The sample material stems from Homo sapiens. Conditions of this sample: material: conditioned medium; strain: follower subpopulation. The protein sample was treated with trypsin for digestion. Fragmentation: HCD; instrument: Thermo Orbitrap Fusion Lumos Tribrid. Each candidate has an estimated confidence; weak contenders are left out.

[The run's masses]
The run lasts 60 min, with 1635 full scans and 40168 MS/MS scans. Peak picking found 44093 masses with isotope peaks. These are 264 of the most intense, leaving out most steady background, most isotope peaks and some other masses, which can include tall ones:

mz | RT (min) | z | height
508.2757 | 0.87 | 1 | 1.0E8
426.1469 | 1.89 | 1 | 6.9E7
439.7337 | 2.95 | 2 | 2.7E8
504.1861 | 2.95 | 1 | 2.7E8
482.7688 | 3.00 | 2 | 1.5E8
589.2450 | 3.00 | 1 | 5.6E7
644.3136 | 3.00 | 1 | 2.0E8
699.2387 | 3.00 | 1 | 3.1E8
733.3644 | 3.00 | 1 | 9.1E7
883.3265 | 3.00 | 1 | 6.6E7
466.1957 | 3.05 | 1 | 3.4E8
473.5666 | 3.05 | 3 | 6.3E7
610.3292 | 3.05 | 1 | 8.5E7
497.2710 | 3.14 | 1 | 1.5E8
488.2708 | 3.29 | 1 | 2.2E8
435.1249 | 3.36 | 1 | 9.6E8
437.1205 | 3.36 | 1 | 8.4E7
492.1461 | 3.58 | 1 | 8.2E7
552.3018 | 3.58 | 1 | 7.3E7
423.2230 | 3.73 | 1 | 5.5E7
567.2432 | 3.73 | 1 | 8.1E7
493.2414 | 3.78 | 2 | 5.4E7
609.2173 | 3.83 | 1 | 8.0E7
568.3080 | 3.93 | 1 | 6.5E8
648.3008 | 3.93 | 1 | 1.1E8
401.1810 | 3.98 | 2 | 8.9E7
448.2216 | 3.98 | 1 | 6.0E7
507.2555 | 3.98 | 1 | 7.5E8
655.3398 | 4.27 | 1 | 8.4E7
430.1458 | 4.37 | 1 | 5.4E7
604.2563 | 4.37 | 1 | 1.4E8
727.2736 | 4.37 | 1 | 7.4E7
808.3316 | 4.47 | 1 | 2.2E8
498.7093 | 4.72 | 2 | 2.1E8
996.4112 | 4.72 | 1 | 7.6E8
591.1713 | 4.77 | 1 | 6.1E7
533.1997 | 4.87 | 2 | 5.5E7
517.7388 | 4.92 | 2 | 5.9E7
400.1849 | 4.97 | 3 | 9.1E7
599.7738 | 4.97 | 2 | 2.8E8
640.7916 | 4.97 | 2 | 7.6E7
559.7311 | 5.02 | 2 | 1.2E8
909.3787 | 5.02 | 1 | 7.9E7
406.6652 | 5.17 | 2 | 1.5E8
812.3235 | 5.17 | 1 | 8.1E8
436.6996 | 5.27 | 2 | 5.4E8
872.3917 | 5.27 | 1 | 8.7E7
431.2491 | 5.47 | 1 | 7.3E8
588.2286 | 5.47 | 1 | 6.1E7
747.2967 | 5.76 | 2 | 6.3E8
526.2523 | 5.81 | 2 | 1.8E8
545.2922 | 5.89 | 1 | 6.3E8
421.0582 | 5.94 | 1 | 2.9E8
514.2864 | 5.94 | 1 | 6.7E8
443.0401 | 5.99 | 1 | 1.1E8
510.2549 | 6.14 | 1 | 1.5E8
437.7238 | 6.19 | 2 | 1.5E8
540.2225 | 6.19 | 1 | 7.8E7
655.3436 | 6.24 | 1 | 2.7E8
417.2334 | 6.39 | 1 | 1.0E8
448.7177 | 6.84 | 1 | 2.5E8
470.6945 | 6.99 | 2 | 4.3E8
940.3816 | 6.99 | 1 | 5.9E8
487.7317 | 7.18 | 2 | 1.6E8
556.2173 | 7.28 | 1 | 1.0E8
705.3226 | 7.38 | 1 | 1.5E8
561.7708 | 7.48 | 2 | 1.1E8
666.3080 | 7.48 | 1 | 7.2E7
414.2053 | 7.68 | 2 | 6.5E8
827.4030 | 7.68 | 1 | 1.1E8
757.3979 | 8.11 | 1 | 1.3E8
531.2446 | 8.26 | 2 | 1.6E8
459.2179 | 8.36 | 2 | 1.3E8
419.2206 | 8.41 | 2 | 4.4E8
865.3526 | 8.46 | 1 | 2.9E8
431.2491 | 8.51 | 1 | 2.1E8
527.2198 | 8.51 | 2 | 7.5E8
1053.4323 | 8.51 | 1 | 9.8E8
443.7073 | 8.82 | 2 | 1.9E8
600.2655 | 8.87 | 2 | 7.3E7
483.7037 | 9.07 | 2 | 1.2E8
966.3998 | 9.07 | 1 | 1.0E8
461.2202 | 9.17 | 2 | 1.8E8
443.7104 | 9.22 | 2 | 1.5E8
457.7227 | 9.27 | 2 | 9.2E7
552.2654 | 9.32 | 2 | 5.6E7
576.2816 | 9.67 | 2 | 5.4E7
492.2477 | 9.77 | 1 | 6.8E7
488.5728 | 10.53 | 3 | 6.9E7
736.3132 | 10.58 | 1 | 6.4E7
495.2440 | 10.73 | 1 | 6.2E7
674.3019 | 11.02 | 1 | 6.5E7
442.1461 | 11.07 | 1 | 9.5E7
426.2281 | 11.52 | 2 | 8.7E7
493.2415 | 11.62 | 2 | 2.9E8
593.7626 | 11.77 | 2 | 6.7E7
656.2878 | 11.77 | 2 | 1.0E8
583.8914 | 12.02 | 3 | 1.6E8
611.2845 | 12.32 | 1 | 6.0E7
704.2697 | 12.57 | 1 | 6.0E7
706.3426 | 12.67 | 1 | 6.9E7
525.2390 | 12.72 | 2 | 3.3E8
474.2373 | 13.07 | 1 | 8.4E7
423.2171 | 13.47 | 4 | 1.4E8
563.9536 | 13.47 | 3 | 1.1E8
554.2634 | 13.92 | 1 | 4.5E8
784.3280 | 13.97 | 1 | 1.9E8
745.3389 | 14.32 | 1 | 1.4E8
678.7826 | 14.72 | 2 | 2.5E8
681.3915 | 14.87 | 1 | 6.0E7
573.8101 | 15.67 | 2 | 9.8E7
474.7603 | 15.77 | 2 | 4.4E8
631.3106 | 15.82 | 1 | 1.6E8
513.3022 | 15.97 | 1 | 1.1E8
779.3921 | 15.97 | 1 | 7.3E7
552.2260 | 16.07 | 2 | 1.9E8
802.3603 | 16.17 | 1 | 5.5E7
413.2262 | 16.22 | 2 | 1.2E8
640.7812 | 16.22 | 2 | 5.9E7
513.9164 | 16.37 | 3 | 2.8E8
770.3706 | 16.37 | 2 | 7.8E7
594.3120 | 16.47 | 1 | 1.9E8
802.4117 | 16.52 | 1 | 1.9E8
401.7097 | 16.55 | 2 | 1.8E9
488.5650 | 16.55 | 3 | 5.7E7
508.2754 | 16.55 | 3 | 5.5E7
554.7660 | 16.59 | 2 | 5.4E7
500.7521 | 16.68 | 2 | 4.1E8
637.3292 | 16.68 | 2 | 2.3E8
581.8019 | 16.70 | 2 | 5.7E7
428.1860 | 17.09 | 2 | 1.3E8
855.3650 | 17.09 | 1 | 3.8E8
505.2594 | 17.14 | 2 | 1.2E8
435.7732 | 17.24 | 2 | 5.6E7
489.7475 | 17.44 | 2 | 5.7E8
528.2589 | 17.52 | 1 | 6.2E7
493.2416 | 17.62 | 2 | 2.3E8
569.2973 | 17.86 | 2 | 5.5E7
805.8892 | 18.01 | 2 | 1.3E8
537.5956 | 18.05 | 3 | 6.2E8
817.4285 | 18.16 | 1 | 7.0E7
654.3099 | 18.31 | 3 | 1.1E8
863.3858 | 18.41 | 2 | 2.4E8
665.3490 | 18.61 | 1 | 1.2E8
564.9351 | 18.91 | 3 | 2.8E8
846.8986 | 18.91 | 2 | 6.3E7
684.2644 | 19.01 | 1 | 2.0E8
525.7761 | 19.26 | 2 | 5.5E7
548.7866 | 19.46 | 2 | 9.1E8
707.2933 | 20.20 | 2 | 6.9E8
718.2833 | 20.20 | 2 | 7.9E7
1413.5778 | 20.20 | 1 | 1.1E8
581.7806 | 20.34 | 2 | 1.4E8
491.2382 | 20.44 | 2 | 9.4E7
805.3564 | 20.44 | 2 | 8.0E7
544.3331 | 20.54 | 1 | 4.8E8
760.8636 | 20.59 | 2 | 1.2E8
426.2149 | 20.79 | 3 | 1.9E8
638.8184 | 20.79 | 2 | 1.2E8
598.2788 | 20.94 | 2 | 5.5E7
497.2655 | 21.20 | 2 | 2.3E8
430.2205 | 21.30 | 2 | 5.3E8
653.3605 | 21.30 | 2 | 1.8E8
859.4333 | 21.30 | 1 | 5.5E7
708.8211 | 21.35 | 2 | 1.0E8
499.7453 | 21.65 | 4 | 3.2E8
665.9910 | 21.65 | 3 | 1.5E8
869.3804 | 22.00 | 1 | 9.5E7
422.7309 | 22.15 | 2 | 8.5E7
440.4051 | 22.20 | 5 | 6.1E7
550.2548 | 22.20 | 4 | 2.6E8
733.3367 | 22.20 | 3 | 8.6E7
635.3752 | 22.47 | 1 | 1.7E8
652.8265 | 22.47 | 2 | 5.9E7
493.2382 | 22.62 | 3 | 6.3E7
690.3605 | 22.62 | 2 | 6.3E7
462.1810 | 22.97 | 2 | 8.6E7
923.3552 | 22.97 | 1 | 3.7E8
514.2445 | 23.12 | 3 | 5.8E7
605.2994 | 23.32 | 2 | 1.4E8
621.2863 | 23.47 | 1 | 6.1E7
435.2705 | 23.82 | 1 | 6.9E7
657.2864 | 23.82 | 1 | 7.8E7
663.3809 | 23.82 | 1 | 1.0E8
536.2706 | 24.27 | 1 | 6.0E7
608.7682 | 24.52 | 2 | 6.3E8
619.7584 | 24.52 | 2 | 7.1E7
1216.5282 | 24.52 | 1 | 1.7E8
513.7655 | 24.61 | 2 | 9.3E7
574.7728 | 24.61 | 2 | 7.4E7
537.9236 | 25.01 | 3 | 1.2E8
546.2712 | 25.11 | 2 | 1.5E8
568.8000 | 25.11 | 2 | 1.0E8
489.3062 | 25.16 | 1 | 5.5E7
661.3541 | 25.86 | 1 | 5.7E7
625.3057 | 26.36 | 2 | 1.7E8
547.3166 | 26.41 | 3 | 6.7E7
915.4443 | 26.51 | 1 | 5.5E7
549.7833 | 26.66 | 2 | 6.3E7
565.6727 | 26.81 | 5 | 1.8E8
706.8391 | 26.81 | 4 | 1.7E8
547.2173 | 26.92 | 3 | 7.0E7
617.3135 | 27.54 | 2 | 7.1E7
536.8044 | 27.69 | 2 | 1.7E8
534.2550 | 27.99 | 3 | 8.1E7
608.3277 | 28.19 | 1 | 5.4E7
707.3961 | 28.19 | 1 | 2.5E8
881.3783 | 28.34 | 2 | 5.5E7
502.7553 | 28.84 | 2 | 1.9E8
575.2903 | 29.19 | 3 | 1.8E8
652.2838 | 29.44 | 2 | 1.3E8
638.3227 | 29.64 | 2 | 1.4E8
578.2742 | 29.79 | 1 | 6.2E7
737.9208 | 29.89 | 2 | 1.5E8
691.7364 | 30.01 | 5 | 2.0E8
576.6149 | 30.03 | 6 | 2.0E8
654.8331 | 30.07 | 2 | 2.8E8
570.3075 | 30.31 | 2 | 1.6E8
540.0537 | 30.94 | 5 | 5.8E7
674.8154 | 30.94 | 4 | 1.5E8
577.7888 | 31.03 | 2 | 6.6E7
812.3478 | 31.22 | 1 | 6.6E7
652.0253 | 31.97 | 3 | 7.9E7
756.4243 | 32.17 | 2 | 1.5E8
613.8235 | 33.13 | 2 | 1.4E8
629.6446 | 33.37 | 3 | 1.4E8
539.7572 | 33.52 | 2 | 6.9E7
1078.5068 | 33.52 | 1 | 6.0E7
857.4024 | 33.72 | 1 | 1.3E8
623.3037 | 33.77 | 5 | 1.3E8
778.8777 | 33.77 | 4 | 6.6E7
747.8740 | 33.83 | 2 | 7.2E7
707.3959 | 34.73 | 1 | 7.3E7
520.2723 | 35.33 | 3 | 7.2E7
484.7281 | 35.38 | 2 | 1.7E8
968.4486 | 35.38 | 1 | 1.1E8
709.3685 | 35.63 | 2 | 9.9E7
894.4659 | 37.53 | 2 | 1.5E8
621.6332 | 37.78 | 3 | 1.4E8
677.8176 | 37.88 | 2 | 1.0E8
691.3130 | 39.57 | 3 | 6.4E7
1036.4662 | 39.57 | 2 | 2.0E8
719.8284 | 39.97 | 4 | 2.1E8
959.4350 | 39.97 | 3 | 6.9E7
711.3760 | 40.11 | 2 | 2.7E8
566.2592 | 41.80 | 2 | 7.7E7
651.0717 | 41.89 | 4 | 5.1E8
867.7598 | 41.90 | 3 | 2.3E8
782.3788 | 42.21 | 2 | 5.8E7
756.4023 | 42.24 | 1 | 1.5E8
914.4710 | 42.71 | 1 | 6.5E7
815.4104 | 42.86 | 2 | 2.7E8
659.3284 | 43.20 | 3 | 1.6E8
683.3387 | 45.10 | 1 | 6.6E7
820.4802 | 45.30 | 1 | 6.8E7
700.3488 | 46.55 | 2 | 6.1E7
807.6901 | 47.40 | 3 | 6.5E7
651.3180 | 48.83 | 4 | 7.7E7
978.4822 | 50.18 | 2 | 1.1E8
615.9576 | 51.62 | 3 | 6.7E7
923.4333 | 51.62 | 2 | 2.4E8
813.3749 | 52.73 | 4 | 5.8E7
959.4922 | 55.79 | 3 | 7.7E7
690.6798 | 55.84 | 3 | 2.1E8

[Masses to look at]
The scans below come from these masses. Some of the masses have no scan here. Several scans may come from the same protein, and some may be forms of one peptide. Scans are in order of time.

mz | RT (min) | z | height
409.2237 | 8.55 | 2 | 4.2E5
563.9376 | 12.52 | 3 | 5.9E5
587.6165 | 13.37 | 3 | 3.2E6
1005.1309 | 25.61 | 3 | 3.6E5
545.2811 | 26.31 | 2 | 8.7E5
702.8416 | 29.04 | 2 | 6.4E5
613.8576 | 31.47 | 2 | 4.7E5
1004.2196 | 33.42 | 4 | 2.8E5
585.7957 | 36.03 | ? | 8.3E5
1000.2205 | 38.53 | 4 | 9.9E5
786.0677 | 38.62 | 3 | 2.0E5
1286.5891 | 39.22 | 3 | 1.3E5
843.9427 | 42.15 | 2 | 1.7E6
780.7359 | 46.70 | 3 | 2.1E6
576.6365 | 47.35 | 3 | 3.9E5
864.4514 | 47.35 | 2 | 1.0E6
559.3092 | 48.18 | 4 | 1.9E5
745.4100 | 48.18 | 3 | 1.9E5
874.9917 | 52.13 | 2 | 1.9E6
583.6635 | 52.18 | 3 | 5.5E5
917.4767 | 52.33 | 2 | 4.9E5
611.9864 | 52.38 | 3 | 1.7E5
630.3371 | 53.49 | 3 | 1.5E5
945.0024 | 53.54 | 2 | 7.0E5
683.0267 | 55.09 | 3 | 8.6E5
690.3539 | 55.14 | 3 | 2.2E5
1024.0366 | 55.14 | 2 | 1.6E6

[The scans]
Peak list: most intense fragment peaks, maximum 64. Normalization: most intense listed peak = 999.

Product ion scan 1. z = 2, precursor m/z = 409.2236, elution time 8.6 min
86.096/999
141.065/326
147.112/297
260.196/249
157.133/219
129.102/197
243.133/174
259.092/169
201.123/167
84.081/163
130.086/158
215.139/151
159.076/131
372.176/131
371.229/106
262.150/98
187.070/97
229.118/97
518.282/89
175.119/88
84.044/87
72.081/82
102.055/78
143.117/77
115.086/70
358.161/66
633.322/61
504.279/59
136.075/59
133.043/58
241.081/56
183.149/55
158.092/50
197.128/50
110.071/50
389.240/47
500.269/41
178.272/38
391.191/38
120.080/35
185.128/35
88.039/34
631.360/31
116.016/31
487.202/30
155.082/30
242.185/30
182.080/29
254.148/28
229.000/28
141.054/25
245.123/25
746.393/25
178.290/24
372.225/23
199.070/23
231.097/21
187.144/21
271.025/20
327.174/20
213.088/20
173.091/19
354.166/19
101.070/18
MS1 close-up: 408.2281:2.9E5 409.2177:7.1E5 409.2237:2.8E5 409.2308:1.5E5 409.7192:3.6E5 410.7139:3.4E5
Possible sequences: {"ALELESR": "90%"}
Source protein: Sulfhydryl oxidase 1 (QSOX1, O00391)
Annotated peaks:
84.044	Imm-E-H2O
86.096	Imm-L/I
102.055	Imm-E
157.133	a2
158.092	y1-NH3
175.119	y1
185.128	b2
245.123	y2-NH3
262.150	y2
354.166	internal ELE-H2O
372.176	internal ELE
391.191	y3
504.279	y4
633.322	y5
746.393	y6

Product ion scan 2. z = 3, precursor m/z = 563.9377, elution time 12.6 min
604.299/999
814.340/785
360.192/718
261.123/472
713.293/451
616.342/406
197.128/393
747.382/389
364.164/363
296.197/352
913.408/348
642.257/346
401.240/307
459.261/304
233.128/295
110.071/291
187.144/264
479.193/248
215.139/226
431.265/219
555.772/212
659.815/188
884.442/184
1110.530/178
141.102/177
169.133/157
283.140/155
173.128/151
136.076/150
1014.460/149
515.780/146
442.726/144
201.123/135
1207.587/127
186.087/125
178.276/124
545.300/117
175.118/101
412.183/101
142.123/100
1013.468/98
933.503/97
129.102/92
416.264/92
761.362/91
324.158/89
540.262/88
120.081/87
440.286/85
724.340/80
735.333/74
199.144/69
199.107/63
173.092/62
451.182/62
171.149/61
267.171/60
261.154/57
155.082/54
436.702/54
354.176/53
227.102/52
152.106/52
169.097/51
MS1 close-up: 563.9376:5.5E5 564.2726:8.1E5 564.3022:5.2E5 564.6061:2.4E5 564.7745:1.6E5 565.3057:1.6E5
Possible sequences: {"APGQEPPEHMAELQR": "99%"}
Source protein: Sulfhydryl oxidase 1 (QSOX1, O00391)
Annotated peaks:
110.071	Imm-H
141.102	a2
169.097	b2
175.118	y1
283.140	internal PGQ
324.158	internal EPP
354.176	b4
364.164	internal PEH
412.183	internal PGQE
416.264	y3
442.726	y7++
540.262	y14+++
545.300	y4
555.772	y9++
604.299	y10++
616.342	y5
659.815	y11-H2O++
724.340	y12-NH3++
747.382	y6
761.362	y13++
884.442	y7
1013.468	y8
1110.530	y9
1207.587	y10

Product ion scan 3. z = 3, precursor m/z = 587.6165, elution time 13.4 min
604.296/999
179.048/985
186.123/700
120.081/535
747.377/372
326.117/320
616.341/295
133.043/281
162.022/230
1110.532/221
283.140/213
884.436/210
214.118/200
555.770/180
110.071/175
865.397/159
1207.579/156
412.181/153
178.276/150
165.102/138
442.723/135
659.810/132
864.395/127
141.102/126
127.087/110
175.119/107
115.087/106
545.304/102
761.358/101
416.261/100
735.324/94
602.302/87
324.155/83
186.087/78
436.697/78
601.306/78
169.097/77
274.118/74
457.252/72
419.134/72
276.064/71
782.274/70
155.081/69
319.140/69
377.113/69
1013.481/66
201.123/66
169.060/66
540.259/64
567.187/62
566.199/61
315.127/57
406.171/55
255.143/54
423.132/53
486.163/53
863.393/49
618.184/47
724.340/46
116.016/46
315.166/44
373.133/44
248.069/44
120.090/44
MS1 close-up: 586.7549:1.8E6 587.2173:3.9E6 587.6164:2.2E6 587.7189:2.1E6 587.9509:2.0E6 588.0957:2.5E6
Against scan 2, the neutral mass is about 71.04 Da heavier. Shared peaks include scan 2's y7++, y8, y9, y9++, y10, y10++, y13++ and y14+++.
Possible sequences: {"AAPGQEPPEHMAELQR": "99%"}
Source protein: Sulfhydryl oxidase 1 (QSOX1, O00391)
Annotated peaks:
110.071	Imm-H
115.087	a2
175.119	y1
283.140	internal PGQ
315.127	internal GQE
324.155	internal EPP
412.181	internal PGQE
416.261	y3
442.723	y7++
540.259	y14+++
545.304	y4
555.770	y9++
604.296	y10++
616.341	y5
659.810	y11-H2O++
724.340	y12-NH3++
747.377	y6
761.358	y13++
884.436	y7
1013.481	y8
1110.532	y9
1207.579	y10

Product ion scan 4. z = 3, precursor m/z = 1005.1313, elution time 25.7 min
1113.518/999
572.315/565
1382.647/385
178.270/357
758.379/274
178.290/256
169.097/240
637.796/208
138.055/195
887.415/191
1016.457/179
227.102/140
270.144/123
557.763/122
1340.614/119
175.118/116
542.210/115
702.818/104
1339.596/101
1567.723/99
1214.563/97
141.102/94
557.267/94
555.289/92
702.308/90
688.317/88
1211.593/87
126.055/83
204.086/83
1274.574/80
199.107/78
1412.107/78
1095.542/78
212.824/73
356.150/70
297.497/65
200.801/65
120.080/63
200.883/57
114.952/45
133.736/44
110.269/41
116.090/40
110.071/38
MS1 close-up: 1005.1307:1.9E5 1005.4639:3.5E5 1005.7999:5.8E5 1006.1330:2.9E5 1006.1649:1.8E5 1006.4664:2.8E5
Possible sequences: {"IGPM[+15.9949]RPEQFSDEVEPATPEEGEPATQR": "80%", "IGP[+15.9949]MRPEQFSDEVEPATPEEGEPATQR": "5%", "IGPMRP[+15.9949]EQFSDEVEPATPEEGEPATQR": "5%"}
Positional isomers that this scan does not fully resolve.
Source protein: G antigen 12G (GAGE12G, P0CL81) (or a close relative)
Annotated peaks for the first candidate:
120.080	Imm-F
141.102	internal PA-CO
169.097	internal PA
175.118	y1
199.107	internal TP
227.102	internal PE
270.144	internal PAT
542.210	internal PEEGE
555.289	y5-NH3
557.267	y10++
572.315	y5
637.796	b11++
702.308	b12++
758.379	y7
887.415	y8
1016.457	y9
1113.518	y10
1214.563	y11
1274.574	b11
1382.647	y13

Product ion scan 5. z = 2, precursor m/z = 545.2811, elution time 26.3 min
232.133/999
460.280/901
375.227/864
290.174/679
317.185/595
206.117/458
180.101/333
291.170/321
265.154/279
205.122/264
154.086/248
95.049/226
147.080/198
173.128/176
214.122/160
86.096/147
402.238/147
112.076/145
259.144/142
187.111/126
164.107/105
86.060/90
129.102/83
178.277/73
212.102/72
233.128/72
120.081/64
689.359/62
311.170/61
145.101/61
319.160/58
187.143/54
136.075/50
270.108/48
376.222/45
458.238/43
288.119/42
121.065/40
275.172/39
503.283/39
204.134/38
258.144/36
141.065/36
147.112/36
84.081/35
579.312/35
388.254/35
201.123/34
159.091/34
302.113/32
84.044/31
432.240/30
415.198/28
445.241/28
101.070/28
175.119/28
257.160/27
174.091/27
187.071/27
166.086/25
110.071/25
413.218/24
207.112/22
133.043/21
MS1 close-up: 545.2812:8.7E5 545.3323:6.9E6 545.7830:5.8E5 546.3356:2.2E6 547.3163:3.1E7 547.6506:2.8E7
Possible sequences: {"ADTLWDIQK": "90%"}
Source protein: L-lactate dehydrogenase B chain (LDHB, P07195)
Annotated peaks:
84.044	Imm-Q-NH3
84.081	Imm-K-NH3
86.096	Imm-L/I
101.070	Imm-Q
129.102	y1-H2O
147.112	y1
159.091	Imm-W
187.071	b2
257.160	y2-H2O
258.144	y2-NH3
270.108	b3-H2O
275.172	y2
288.119	b3
388.254	y3
503.283	y4
689.359	y5

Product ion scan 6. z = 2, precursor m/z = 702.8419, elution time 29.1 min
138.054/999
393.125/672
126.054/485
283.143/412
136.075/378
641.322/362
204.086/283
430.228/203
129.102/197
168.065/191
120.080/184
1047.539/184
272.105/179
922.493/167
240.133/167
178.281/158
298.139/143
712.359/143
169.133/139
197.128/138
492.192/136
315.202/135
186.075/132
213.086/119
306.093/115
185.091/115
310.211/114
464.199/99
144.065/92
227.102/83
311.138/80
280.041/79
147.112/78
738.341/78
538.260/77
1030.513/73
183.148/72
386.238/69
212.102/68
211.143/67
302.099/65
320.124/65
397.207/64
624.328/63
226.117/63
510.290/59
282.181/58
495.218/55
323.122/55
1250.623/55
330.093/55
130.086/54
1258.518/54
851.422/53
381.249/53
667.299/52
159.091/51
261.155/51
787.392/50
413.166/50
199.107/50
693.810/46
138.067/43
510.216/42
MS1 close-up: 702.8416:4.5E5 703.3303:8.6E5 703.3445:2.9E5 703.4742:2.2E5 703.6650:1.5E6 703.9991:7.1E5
Possible sequences: {"YFGDPLAPNPADK": "99%"}
Source protein: Laminin subunit gamma-2 (LAMC2, Q13753)
Annotated peaks:
120.080	Imm-F
129.102	y1-H2O
130.086	y1-NH3
136.075	Imm-Y
147.112	y1
282.181	internal PLA
283.143	a2
311.138	b2
320.124	internal FGD
397.207	internal DPLA
430.228	y4
495.218	internal PNPAD
641.322	y6
712.359	y7
922.493	y9

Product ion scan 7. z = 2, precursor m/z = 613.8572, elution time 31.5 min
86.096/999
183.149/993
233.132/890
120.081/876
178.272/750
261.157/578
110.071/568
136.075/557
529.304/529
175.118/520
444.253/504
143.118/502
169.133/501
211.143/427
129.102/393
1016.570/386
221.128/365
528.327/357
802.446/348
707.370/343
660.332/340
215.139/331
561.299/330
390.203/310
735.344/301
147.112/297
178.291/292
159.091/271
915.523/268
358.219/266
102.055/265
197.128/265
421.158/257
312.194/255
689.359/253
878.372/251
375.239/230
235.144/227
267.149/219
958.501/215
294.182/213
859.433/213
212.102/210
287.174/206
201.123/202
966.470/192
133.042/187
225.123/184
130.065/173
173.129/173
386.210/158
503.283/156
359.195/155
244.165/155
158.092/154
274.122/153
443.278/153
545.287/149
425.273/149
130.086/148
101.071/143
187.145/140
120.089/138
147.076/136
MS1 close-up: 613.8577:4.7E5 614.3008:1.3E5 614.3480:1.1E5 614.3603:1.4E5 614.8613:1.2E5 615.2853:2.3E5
Possible sequences: {"PLTLLQADTVR": "99%"}
Source protein: Sulfhydryl oxidase 1 (QSOX1, O00391)
Annotated peaks:
86.096	Imm-L/I
101.071	Imm-Q
158.092	y1-NH3
175.118	y1
183.149	a2
211.143	b2
294.182	b3-H2O
312.194	b3
375.239	y3
425.273	b4
561.299	y5
689.359	y6
802.446	y7
915.523	y8
1016.570	y9

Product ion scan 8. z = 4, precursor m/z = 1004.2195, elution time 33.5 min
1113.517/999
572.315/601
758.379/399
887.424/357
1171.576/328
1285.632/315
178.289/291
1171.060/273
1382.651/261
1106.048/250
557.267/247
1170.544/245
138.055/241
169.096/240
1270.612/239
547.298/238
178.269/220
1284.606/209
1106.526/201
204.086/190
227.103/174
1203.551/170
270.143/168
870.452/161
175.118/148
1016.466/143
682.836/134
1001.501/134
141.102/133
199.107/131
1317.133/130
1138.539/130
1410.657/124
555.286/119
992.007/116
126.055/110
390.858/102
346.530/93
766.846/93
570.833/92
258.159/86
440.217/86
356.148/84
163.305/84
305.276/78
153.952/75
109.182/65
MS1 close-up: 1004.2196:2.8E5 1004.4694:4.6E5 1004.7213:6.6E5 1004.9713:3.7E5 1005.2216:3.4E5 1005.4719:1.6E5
Possible sequences: {"RYVQPPEMIGPM[+15.9949]RPEQFSDEVEPATPEEGEPATQR": "85%"}
Source protein: G antigen 12G (GAGE12G, P0CL81) (or a close relative)
Annotated peaks:
141.102	internal PA-CO
169.096	internal PA
175.118	y1
199.107	internal TP
227.103	internal PE
270.143	internal PAT
356.148	internal PEE
547.298	b4
555.286	y5-NH3
557.267	y10++
572.315	y5
682.836	y13-H2O++
758.379	y7
870.452	b7
887.424	y8
1001.501	b8
1016.466	y9
1113.517	y10
1171.576	b10
1382.651	y13

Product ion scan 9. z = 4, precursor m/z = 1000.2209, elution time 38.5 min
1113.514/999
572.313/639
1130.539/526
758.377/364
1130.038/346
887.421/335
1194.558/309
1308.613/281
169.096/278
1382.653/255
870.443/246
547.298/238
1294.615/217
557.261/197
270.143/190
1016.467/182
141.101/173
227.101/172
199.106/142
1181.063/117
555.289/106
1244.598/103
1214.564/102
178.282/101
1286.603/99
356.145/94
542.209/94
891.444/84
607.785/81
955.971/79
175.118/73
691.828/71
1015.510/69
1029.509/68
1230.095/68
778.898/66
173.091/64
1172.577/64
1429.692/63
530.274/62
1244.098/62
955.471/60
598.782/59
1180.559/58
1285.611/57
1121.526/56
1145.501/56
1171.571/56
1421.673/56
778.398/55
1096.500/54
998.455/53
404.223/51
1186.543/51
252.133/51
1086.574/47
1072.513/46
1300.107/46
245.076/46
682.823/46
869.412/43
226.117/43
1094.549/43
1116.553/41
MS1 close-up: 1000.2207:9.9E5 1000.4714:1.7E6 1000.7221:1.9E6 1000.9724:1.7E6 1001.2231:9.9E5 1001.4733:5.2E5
Against scan 8, the neutral mass is about 15.99 Da lighter. The peaks in common include that scan's y1, y5, y7, y8, y9, y10, y10++ and y13.
Possible sequences: {"RYVQPPEMIGPMRPEQFSDEVEPATPEEGEPATQR": "99%"}
Source protein: G antigen 12G (GAGE12G, P0CL81) (or a close relative)
Annotated peaks:
141.101	internal PA-CO
169.096	internal PA
173.091	internal AT
175.118	y1
199.106	internal TP
226.117	internal QP
227.101	internal PE
245.076	internal DE
252.133	internal PAT-H2O
270.143	internal PAT
356.145	internal PEE
404.223	y3
530.274	b4-NH3
542.209	internal PEEGE
547.298	b4
555.289	y5-NH3
557.261	y10++
572.313	y5
598.782	y11-H2O++
607.785	y11++
682.823	y13-H2O++
691.828	y13++
758.377	y7
778.398	b13++
778.898	b13++ isotope
869.412	y8-H2O
870.443	b7
887.421	y8
891.444	b15++
955.471	b16++
955.971	b16++ isotope
998.455	y9-H2O
1016.467	y9
1072.513	b18++
1096.500	y10-NH3
1113.514	y10
1121.526	b19-NH3++
1130.038	b19++
1130.539	b19++ isotope
1194.558	b20++
1214.564	y11
1244.098	b21++
1244.598	b21++ isotope
1285.611	y12
1300.107	y23++
1308.613	b22++
1382.653	y13

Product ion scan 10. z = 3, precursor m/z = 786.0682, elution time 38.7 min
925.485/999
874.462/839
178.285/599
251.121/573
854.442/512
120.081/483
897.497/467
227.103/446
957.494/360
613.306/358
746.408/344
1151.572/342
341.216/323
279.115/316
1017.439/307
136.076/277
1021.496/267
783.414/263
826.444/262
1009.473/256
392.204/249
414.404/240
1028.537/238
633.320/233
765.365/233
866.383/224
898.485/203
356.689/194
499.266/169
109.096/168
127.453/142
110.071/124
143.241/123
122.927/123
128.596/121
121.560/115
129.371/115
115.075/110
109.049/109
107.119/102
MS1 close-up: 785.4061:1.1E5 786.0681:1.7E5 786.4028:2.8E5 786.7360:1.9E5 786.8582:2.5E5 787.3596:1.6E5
Possible sequences: {"RDVQNVAAAPELAM[+15.9949]GALELESR": "99%"}
Source protein: Sulfhydryl oxidase 1 (QSOX1, O00391)
Annotated peaks:
356.689	b6++
392.204	b7++
499.266	b4
613.306	b5
633.320	y5
746.408	y6
783.414	b7
854.442	b8
874.462	y8
925.485	b9
957.494	y9-CH4SO
1021.496	y9
1028.537	y10-CH4SO
1151.572	b11

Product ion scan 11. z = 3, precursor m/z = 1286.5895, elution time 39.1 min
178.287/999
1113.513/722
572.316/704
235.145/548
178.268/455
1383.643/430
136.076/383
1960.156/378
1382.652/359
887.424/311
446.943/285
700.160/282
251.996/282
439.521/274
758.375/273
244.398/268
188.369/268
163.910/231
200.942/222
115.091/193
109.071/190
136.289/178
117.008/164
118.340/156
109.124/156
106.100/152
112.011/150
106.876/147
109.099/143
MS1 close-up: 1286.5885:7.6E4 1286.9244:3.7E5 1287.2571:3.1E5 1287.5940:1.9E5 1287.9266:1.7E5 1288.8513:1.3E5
Possible sequences: {"YVQPPEM[+15.9949]IGPMRPEQFSDEVEPATPEEGEPATQR": "30%", "YVQPPEMIGPM[+15.9949]RPEQFSDEVEPATPEEGEPATQR": "25%"}
Positional isomers that this scan does not fully resolve.
Source protein: G antigen 12G (GAGE12G, P0CL81) (or a close relative), if the peptide is right
Annotated peaks for the first candidate:
136.076	Imm-Y
235.145	a2
572.316	y5
758.375	y7
887.424	y8
1113.513	y10
1382.652	y13

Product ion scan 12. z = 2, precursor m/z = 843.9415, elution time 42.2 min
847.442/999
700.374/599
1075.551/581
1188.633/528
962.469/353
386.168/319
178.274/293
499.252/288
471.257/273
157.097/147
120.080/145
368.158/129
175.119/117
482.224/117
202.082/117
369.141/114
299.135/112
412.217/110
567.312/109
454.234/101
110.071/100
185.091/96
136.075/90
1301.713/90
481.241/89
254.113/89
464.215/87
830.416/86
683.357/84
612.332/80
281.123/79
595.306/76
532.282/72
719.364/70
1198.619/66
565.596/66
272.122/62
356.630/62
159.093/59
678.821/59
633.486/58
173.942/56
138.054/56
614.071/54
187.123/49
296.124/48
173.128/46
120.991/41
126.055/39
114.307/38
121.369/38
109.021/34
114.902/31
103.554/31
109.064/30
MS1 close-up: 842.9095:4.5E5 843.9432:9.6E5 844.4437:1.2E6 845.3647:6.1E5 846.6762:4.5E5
Possible sequences: {"SPSNIILDFPAAGSAAR": "99%"}
Source protein: Sulfhydryl oxidase 1 (QSOX1, O00391)
Annotated peaks:
120.080	Imm-F
157.097	a2
175.119	y1
185.091	b2
202.082	internal SN
254.113	b3-H2O
272.122	b3
281.123	internal PSN-H2O
299.135	internal PSN
368.158	b4-H2O
369.141	b4-NH3
386.168	b4
412.217	internal PSNI
471.257	a5
481.241	b5-H2O
482.224	b5-NH3
499.252	b5
532.282	y6
595.306	b6-NH3
612.332	b6
700.374	y8
830.416	y9-NH3
847.442	y9
962.469	y10
1075.551	y11
1188.633	y12
1301.713	y13

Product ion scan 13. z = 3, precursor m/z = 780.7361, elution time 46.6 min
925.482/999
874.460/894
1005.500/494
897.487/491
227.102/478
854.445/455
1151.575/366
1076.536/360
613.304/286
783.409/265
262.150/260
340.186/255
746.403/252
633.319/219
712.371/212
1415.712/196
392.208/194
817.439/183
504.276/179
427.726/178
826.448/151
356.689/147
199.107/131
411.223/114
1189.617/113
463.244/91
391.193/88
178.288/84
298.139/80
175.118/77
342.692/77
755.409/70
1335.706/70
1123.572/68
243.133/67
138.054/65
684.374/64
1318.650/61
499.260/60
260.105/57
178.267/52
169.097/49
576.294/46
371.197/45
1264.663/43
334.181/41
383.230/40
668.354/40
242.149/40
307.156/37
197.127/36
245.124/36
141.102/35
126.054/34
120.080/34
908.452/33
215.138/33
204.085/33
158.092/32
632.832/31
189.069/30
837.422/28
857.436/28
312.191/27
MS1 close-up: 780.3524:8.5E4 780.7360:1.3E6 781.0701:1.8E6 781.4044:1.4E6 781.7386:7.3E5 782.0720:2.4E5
Relative to scan 10, this peptide measures about 16.00 Da lighter. Shared peaks include scan 10's b7, b7++, b8, b9, b11, y5, y6 and y8. Shifted by that mass: scan 10's y9 to 1005.500.
Possible sequences: {"RDVQNVAAAPELAMGALELESR": "99%"}
Source protein: Sulfhydryl oxidase 1 (QSOX1, O00391)
Annotated peaks:
141.102	internal AP-CO
158.092	y1-NH3
169.097	internal AP
175.118	y1
189.069	internal MG
199.107	internal PE-CO
215.138	internal EL-CO
227.102	internal PE
242.149	internal VAA
243.133	internal EL
245.124	y2-NH3
260.105	internal AMG
262.150	y2
298.139	internal APE
307.156	b5++
340.186	internal PEL
356.689	b6++
391.193	y3
392.208	b7++
411.223	internal APEL
427.726	b8++
463.244	b9++
499.260	b4
504.276	y4
576.294	b11++
613.304	b5
632.832	b12++
633.319	y5
668.354	b13++
684.374	a6
712.371	b6
746.403	y6
755.409	a7
783.409	b7
817.439	y7
826.448	a8
837.422	b8-NH3
854.445	b8
857.436	y8-NH3
874.460	y8
897.487	a9
908.452	b9-NH3
925.482	b9
1005.500	y9
1076.536	y10
1151.575	b11
1189.617	y11
1264.663	b12
1335.706	b13
1415.712	y13

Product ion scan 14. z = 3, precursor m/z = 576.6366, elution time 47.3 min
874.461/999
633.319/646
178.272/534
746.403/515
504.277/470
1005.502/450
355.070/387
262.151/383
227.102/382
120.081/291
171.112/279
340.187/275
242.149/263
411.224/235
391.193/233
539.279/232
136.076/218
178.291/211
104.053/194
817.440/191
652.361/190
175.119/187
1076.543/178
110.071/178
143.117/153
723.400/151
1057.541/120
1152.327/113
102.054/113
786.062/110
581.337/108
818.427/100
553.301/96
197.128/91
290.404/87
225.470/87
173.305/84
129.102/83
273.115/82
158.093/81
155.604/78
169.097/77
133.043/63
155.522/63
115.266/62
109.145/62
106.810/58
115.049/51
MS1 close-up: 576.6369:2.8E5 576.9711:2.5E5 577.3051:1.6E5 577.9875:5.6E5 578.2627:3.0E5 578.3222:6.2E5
Relative to scan 13, the neutral mass is about 612.30 Da lighter. The peaks in common include that scan's y3, y4, y5, y6, y7, y8, y9 and y10. Moved by the same mass: scan 13's b7 to 171.112 (b2 here), b8 to 242.149 (b3 here), b11 to 539.279 (b6 here), b12 to 652.361 (b7 here), b13 to 723.400 (b8 here).
Possible sequences: {"VAAAPELAMGALELESR": "99%"}
Source protein: Sulfhydryl oxidase 1 (QSOX1, O00391)
Annotated peaks:
102.054	Imm-E
104.053	Imm-M
143.117	a2
158.093	y1-NH3
169.097	internal AP
171.112	b2
175.119	y1
227.102	internal PE
242.149	b3
262.151	y2
340.187	internal PEL
391.193	y3
411.224	internal APEL
504.277	y4
539.279	b6
633.319	y5
652.361	b7
723.400	b8
746.403	y6
817.440	y7
874.461	y8
1005.502	y9
1076.543	y10

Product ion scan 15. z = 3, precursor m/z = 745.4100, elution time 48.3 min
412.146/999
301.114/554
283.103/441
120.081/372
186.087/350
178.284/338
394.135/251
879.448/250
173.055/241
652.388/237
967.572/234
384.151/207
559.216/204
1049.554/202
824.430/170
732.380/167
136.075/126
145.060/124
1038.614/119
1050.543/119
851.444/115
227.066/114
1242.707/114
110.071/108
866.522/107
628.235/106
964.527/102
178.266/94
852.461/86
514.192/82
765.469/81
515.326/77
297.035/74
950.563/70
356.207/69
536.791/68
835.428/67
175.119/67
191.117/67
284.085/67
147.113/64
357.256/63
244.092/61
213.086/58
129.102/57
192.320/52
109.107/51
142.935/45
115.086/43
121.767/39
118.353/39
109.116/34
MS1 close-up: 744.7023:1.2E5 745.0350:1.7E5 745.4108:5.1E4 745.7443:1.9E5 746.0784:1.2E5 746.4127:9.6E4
Possible sequences: {"RFLNSGGFIGFATTIHQIVR": "99%"}
Source protein: Multifunctional procollagen lysine hydroxylase and glycosyltransferase LH3 (PLOD3, O60568)
Annotated peaks:
110.071	Imm-H
120.081	Imm-F
175.119	y1
515.326	y4
652.388	y5
732.380	b7
765.469	y6
851.444	b16-H2O++
852.461	y16++
866.522	y7
879.448	b8
967.572	y8
1038.614	y9
1049.554	b10
1242.707	y11

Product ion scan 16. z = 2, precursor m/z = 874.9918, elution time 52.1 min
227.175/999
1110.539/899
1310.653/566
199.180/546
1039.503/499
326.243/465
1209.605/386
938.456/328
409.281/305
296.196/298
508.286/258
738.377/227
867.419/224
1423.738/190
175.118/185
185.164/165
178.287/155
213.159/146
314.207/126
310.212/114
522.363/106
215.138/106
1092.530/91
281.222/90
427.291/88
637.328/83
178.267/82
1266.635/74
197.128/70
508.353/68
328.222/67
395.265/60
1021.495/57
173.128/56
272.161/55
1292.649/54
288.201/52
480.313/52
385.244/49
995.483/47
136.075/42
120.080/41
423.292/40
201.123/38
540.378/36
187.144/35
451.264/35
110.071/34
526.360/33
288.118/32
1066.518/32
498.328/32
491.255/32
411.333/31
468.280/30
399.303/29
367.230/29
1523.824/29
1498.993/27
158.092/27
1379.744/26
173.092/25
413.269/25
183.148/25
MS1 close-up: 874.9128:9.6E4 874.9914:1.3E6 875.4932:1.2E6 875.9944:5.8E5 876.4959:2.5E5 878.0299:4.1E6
Possible sequences: {"LLVITVATAETEGYLR": "99%"}
Source protein: Multifunctional procollagen lysine hydroxylase and glycosyltransferase LH3 (PLOD3, O60568)
Annotated peaks:
136.075	Imm-Y
158.092	y1-NH3
173.092	internal AT
173.128	internal TV-CO
175.118	y1
185.164	internal LV-CO
187.144	internal IT-CO
197.128	internal IT-H2O
199.180	a2
201.123	internal TV
213.159	internal LV
215.138	internal IT
227.175	b2
272.161	internal TVA
288.118	internal TEG
288.201	y2
296.196	internal VIT-H2O
314.207	internal VIT
326.243	b3
385.244	internal ITVA
427.291	internal LVIT
451.264	y3
491.255	y4-NH3
508.286	y4
522.363	b5-H2O
540.378	b5
637.328	y5
738.377	y6
867.419	y7
938.456	y8
1021.495	y9-H2O
1039.503	y9
1092.530	y10-H2O
1110.539	y10
1209.605	y11
1292.649	y12-H2O
1310.653	y12
1423.738	y13

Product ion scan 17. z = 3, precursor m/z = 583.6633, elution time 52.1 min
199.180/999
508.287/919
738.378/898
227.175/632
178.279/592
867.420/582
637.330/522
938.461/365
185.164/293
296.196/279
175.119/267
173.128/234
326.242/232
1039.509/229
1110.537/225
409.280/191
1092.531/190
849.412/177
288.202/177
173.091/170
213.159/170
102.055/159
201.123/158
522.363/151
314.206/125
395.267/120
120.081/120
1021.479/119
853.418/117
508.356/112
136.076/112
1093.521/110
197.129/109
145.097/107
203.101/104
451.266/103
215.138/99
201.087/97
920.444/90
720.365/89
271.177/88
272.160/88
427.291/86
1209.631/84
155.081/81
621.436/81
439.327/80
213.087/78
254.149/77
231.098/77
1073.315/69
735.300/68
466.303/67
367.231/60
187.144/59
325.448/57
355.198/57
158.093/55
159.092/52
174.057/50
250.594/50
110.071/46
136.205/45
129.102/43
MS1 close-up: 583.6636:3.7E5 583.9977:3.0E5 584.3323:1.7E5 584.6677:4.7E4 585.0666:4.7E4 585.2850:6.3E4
Same neutral mass as scan 16, in a different charge state and at about the same time. Shared peaks include that scan's y3, y4, y5, y6, y7, y8, y9 and y10.
Possible sequences: {"LLVITVATAETEGYLR": "99%"}
Source protein: Multifunctional procollagen lysine hydroxylase and glycosyltransferase LH3 (PLOD3, O60568)
Annotated peaks:
102.055	Imm-E
136.076	Imm-Y
145.097	internal AT-CO
155.081	internal AT-H2O
158.093	y1-NH3
173.091	internal AT
173.128	internal TV-CO
175.119	y1
185.164	internal LV-CO
187.144	internal IT-CO
197.129	internal IT-H2O
199.180	a2
201.087	internal AE
201.123	internal TV
203.101	internal ET-CO
213.087	internal ET-H2O
213.159	internal LV
215.138	internal IT
227.175	b2
231.098	internal ET
254.149	internal TVA-H2O
271.177	y2-NH3
272.160	internal TVA
288.202	y2
296.196	internal VIT-H2O
314.206	internal VIT
326.242	b3
427.291	internal LVIT
439.327	b4
451.266	y3
508.287	y4
522.363	b5-H2O
621.436	b6-H2O
637.330	y5
720.365	y6-H2O
738.378	y6
849.412	y7-H2O
867.420	y7
920.444	y8-H2O
938.461	y8
1039.509	y9
1092.531	y10-H2O
1093.521	y10-NH3
1110.537	y10

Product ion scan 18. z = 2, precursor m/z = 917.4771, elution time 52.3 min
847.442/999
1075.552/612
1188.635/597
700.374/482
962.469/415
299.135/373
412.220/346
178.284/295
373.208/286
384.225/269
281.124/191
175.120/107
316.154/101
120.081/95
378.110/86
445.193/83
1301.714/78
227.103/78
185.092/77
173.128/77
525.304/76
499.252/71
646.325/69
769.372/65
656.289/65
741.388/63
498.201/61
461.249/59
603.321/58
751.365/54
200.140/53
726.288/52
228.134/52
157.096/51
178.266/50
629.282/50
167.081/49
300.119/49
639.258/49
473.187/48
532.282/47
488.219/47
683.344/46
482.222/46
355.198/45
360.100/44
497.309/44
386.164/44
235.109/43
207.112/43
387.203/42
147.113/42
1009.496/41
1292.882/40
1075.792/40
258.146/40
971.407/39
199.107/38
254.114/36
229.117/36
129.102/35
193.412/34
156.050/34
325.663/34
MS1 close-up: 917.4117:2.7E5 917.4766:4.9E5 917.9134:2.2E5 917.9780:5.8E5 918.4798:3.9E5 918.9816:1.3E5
Compared with scan 12, this peptide measures about 147.07 Da heavier. Shared peaks include scan 12's y1, y6, y8, y9, y10, y11, y12 and y13. Moved by the same mass: scan 12's b5 to 646.325 (b6 here).
Possible sequences: {"FSPSNIILDFPAAGSAAR": "99%"}
Source protein: Sulfhydryl oxidase 1 (QSOX1, O00391)
Annotated peaks:
120.081	Imm-F
157.096	internal SP-CO
167.081	internal SP-H2O
175.120	y1
185.092	internal SP
200.140	internal NI-CO
207.112	a2
228.134	internal NI
229.117	internal LD
235.109	b2
281.124	internal PSN-H2O
299.135	internal PSN
386.164	internal SPSN
387.203	y4-NH3
412.220	internal PSNI
461.249	y5
525.304	internal PSNII
532.282	y6
603.321	y7
629.282	b6-NH3
646.325	b6
683.344	y8-NH3
700.374	y8
741.388	b7-H2O
847.442	y9
962.469	y10
1075.552	y11
1188.635	y12
1301.714	y13

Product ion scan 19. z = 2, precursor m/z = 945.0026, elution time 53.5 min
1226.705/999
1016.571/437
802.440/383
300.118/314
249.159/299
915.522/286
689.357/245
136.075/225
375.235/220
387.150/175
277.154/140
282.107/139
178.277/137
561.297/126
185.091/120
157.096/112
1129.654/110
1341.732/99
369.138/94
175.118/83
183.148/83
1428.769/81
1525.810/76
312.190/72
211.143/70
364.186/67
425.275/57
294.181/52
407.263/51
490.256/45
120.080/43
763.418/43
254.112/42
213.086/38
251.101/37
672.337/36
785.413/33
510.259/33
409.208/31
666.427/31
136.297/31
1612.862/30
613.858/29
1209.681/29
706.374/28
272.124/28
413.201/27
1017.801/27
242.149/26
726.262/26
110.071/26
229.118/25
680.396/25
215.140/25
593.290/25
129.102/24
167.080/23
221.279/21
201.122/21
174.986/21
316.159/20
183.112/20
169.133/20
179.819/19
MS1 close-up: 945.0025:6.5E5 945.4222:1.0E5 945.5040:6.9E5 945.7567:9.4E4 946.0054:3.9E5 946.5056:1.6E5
Compared with scan 7, the neutral mass is about 662.29 Da heavier. Shared peaks include scan 7's y1, y3, y5, y6, y7, y8 and y9.
Possible sequences: {"LYSPSDPLTLLQADTVR": "99%"}
Source protein: Sulfhydryl oxidase 1 (QSOX1, O00391)
Annotated peaks:
136.075	Imm-Y
157.096	internal SP-CO
167.080	internal SP-H2O
175.118	y1
183.112	internal TV-H2O
183.148	internal PL-CO
185.091	internal SP
201.122	internal TV
211.143	internal PL
213.086	internal DP
215.140	internal LT
242.149	internal LQ
249.159	a2
251.101	internal YS
254.112	internal SPS-H2O
272.124	internal SPS
277.154	b2
282.107	internal PSD-H2O
294.181	internal PLT-H2O
300.118	internal PSD
312.190	internal PLT
364.186	b3
375.235	y3
387.150	internal SPSD
413.201	internal SDPL
425.275	internal PLTL
490.256	y4
561.297	y5
613.858	y11++
689.357	y6
706.374	y13-NH3++
763.418	y14++
785.413	y7-NH3
802.440	y7
915.522	y8
1016.571	y9
1129.654	y10
1209.681	y11-NH3
1226.705	y11
1341.732	y12
1428.769	y13
1525.810	y14
1612.862	y15

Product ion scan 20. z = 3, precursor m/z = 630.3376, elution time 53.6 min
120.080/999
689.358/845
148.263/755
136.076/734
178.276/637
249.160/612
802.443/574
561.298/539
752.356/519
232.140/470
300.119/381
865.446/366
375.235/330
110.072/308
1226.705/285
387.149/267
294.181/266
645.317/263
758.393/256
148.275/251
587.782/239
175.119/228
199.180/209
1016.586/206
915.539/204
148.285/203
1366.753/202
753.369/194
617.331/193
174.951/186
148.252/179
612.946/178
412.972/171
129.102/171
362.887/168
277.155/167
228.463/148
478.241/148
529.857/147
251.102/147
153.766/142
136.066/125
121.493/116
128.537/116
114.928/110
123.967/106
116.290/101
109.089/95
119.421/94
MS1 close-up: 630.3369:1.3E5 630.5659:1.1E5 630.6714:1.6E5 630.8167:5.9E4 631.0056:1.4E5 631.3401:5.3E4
The same neutral mass as scan 19, in a different charge state and at about the same time. Recurring here: that scan's y1, y3, y5, y6, y7, y8, y9 and y11.
Possible sequences: {"LYSPSDPLTLLQADTVR": "99%"}
Source protein: Sulfhydryl oxidase 1 (QSOX1, O00391)
Annotated peaks:
136.076	Imm-Y
175.119	y1
249.160	a2
277.155	b2
300.119	internal PSD
375.235	y3
387.149	internal SPSD
561.298	y5
689.358	y6
802.443	y7
915.539	y8
1016.586	y9
1226.705	y11

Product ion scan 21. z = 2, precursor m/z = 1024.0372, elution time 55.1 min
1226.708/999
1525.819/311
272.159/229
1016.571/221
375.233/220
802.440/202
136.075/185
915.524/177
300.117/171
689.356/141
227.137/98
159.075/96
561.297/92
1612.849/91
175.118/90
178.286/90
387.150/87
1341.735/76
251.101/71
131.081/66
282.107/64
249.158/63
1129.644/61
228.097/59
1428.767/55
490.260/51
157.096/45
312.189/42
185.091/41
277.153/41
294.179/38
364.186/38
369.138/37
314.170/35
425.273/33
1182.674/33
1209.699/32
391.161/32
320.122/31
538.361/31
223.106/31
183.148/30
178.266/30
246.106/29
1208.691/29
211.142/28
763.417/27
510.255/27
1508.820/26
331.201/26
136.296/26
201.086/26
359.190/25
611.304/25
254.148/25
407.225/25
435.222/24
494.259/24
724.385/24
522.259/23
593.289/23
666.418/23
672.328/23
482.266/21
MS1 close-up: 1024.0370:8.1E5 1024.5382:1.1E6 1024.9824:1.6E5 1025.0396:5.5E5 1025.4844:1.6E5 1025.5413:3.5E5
Against scan 20, this peptide measures about 158.07 Da heavier. Shared peaks include that scan's y1, y3, y5, y6, y7, y8, y9 and y11. Moved by the same mass: scan 20's b2 to 435.222 (b4 here).
Possible sequences: {"SALYSPSDPLTLLQADTVR": "99%"}
Source protein: Sulfhydryl oxidase 1 (QSOX1, O00391)
Annotated peaks:
131.081	a2
136.075	Imm-Y
157.096	internal SP-CO
159.075	b2
175.118	y1
183.148	internal PL-CO
185.091	internal SP
211.142	internal PL
223.106	internal YS-CO
249.158	internal LY-CO
251.101	internal YS
254.148	b3-H2O
272.159	b3
277.153	internal LY
282.107	internal PSD-H2O
294.179	internal PLT-H2O
300.117	internal PSD
312.189	internal PLT
364.186	internal LYS
375.233	y3
387.150	internal SPSD
407.225	a4
425.273	internal PLTL
435.222	b4
490.260	y4
494.259	a5
510.255	internal PSDPL
522.259	b5
538.361	internal PLTLL
561.297	y5
611.304	internal PSDPLT
666.418	internal PLTLLQ
672.328	y6-NH3
689.356	y6
763.417	y14++
802.440	y7
915.524	y8
1016.571	y9
1129.644	y10
1208.691	y11-H2O
1209.699	y11-H2O isotope
1226.708	y11
1341.735	y12
1428.767	y13
1525.819	y14
1612.849	y15

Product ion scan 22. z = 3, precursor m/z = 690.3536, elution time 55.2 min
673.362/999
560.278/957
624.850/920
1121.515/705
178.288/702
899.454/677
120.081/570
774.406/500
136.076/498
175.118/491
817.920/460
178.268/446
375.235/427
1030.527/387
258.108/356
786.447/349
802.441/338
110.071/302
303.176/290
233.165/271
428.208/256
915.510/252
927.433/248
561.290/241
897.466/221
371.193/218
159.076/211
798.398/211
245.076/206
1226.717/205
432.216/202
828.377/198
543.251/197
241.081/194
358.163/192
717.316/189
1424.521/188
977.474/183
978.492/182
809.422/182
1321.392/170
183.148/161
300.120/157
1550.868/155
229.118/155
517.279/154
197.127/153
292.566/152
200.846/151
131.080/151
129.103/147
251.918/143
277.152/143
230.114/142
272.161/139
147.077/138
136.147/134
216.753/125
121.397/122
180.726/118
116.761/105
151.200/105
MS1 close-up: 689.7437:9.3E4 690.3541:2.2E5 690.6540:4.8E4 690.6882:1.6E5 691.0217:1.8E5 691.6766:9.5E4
Compared with scan 21, this peptide measures about 21.98 Da heavier. The peaks in common include scan 21's b2, b3, y1, y3, y7 and y11. Moved by the same mass, divided by the ion's charge: scan 21's y14++ to 774.406.
Possible sequences: {"SALYSPSDPLTLLQADTVR, carrying a sodium ion in place of a proton (+21.982 Da) at an undetermined site": "90%"}
Source protein: Sulfhydryl oxidase 1 (QSOX1, O00391)
Annotated peaks:
131.080	a2
136.076	Imm-Y
159.076	b2
175.118	y1
272.161	b3
375.235	y3
673.362	y12-H2O++
774.406	y14++
802.441	y7
817.920	y15++
899.454	y16++
1226.717	y11

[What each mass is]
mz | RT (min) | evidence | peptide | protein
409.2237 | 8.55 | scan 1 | ALELESR | QSOX1
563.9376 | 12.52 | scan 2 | APGQEPPEHMAELQR | QSOX1
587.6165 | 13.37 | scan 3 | AAPGQEPPEHMAELQR | QSOX1
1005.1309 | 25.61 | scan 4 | IGPM[+15.9949]RPEQFSDEVEPATPEEGEPATQR (site uncertain) | GAGE12G (or a close relative)
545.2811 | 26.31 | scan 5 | ADTLWDIQK | LDHB
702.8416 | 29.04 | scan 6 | YFGDPLAPNPADK | LAMC2
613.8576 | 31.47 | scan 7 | PLTLLQADTVR | QSOX1
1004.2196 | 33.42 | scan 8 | RYVQPPEMIGPM[+15.9949]RPEQFSDEVEPATPEEGEPATQR | GAGE12G (or a close relative)
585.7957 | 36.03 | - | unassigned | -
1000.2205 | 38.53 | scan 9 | RYVQPPEMIGPMRPEQFSDEVEPATPEEGEPATQR | GAGE12G (or a close relative)
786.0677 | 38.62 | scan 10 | RDVQNVAAAPELAM[+15.9949]GALELESR | QSOX1
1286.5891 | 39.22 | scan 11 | YVQPPEM[+15.9949]IGPMRPEQFSDEVEPATPEEGEPATQR (only a guess) | GAGE12G (or a close relative), if the peptide is right
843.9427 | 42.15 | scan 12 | SPSNIILDFPAAGSAAR | QSOX1
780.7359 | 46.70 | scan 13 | RDVQNVAAAPELAMGALELESR | QSOX1
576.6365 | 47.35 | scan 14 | VAAAPELAMGALELESR | QSOX1
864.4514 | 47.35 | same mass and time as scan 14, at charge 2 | VAAAPELAMGALELESR | QSOX1
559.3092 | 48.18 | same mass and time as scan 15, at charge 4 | RFLNSGGFIGFATTIHQIVR | PLOD3
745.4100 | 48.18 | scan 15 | RFLNSGGFIGFATTIHQIVR | PLOD3
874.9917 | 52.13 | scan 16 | LLVITVATAETEGYLR | PLOD3
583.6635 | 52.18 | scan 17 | LLVITVATAETEGYLR | PLOD3
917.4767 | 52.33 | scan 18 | FSPSNIILDFPAAGSAAR | QSOX1
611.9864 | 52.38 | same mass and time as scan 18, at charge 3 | FSPSNIILDFPAAGSAAR | QSOX1
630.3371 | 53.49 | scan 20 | LYSPSDPLTLLQADTVR | QSOX1
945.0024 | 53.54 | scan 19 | LYSPSDPLTLLQADTVR | QSOX1
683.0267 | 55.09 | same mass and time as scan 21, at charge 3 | SALYSPSDPLTLLQADTVR | QSOX1
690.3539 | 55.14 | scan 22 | SALYSPSDPLTLLQADTVR + a sodium ion in place of a proton (+21.982 Da) (site open) | QSOX1
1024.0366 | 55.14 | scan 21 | SALYSPSDPLTLLQADTVR | QSOX1

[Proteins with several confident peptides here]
- Scans 1, 2, 3, 7, 10, 12, 13, 14, 18, 19, 20, 21 and 22: 10 peptides of Sulfhydryl oxidase 1 (QSOX1, O00391). These scans cover residues 33-51, 535-574 and 615-630 of its 747 residues.
- Scans 4, 8 and 9: 2 peptides of G antigen 12G (GAGE12G, P0CL81). These scans cover residues 16-50 of its 117 residues. Each could also come from a close relative. Scan 11 may belong here too.
- Scans 15, 16 and 17: 2 peptides of Multifunctional procollagen lysine hydroxylase and glycosyltransferase LH3 (PLOD3, O60568). These scans cover residues 39-54 and 162-181 of its 738 residues.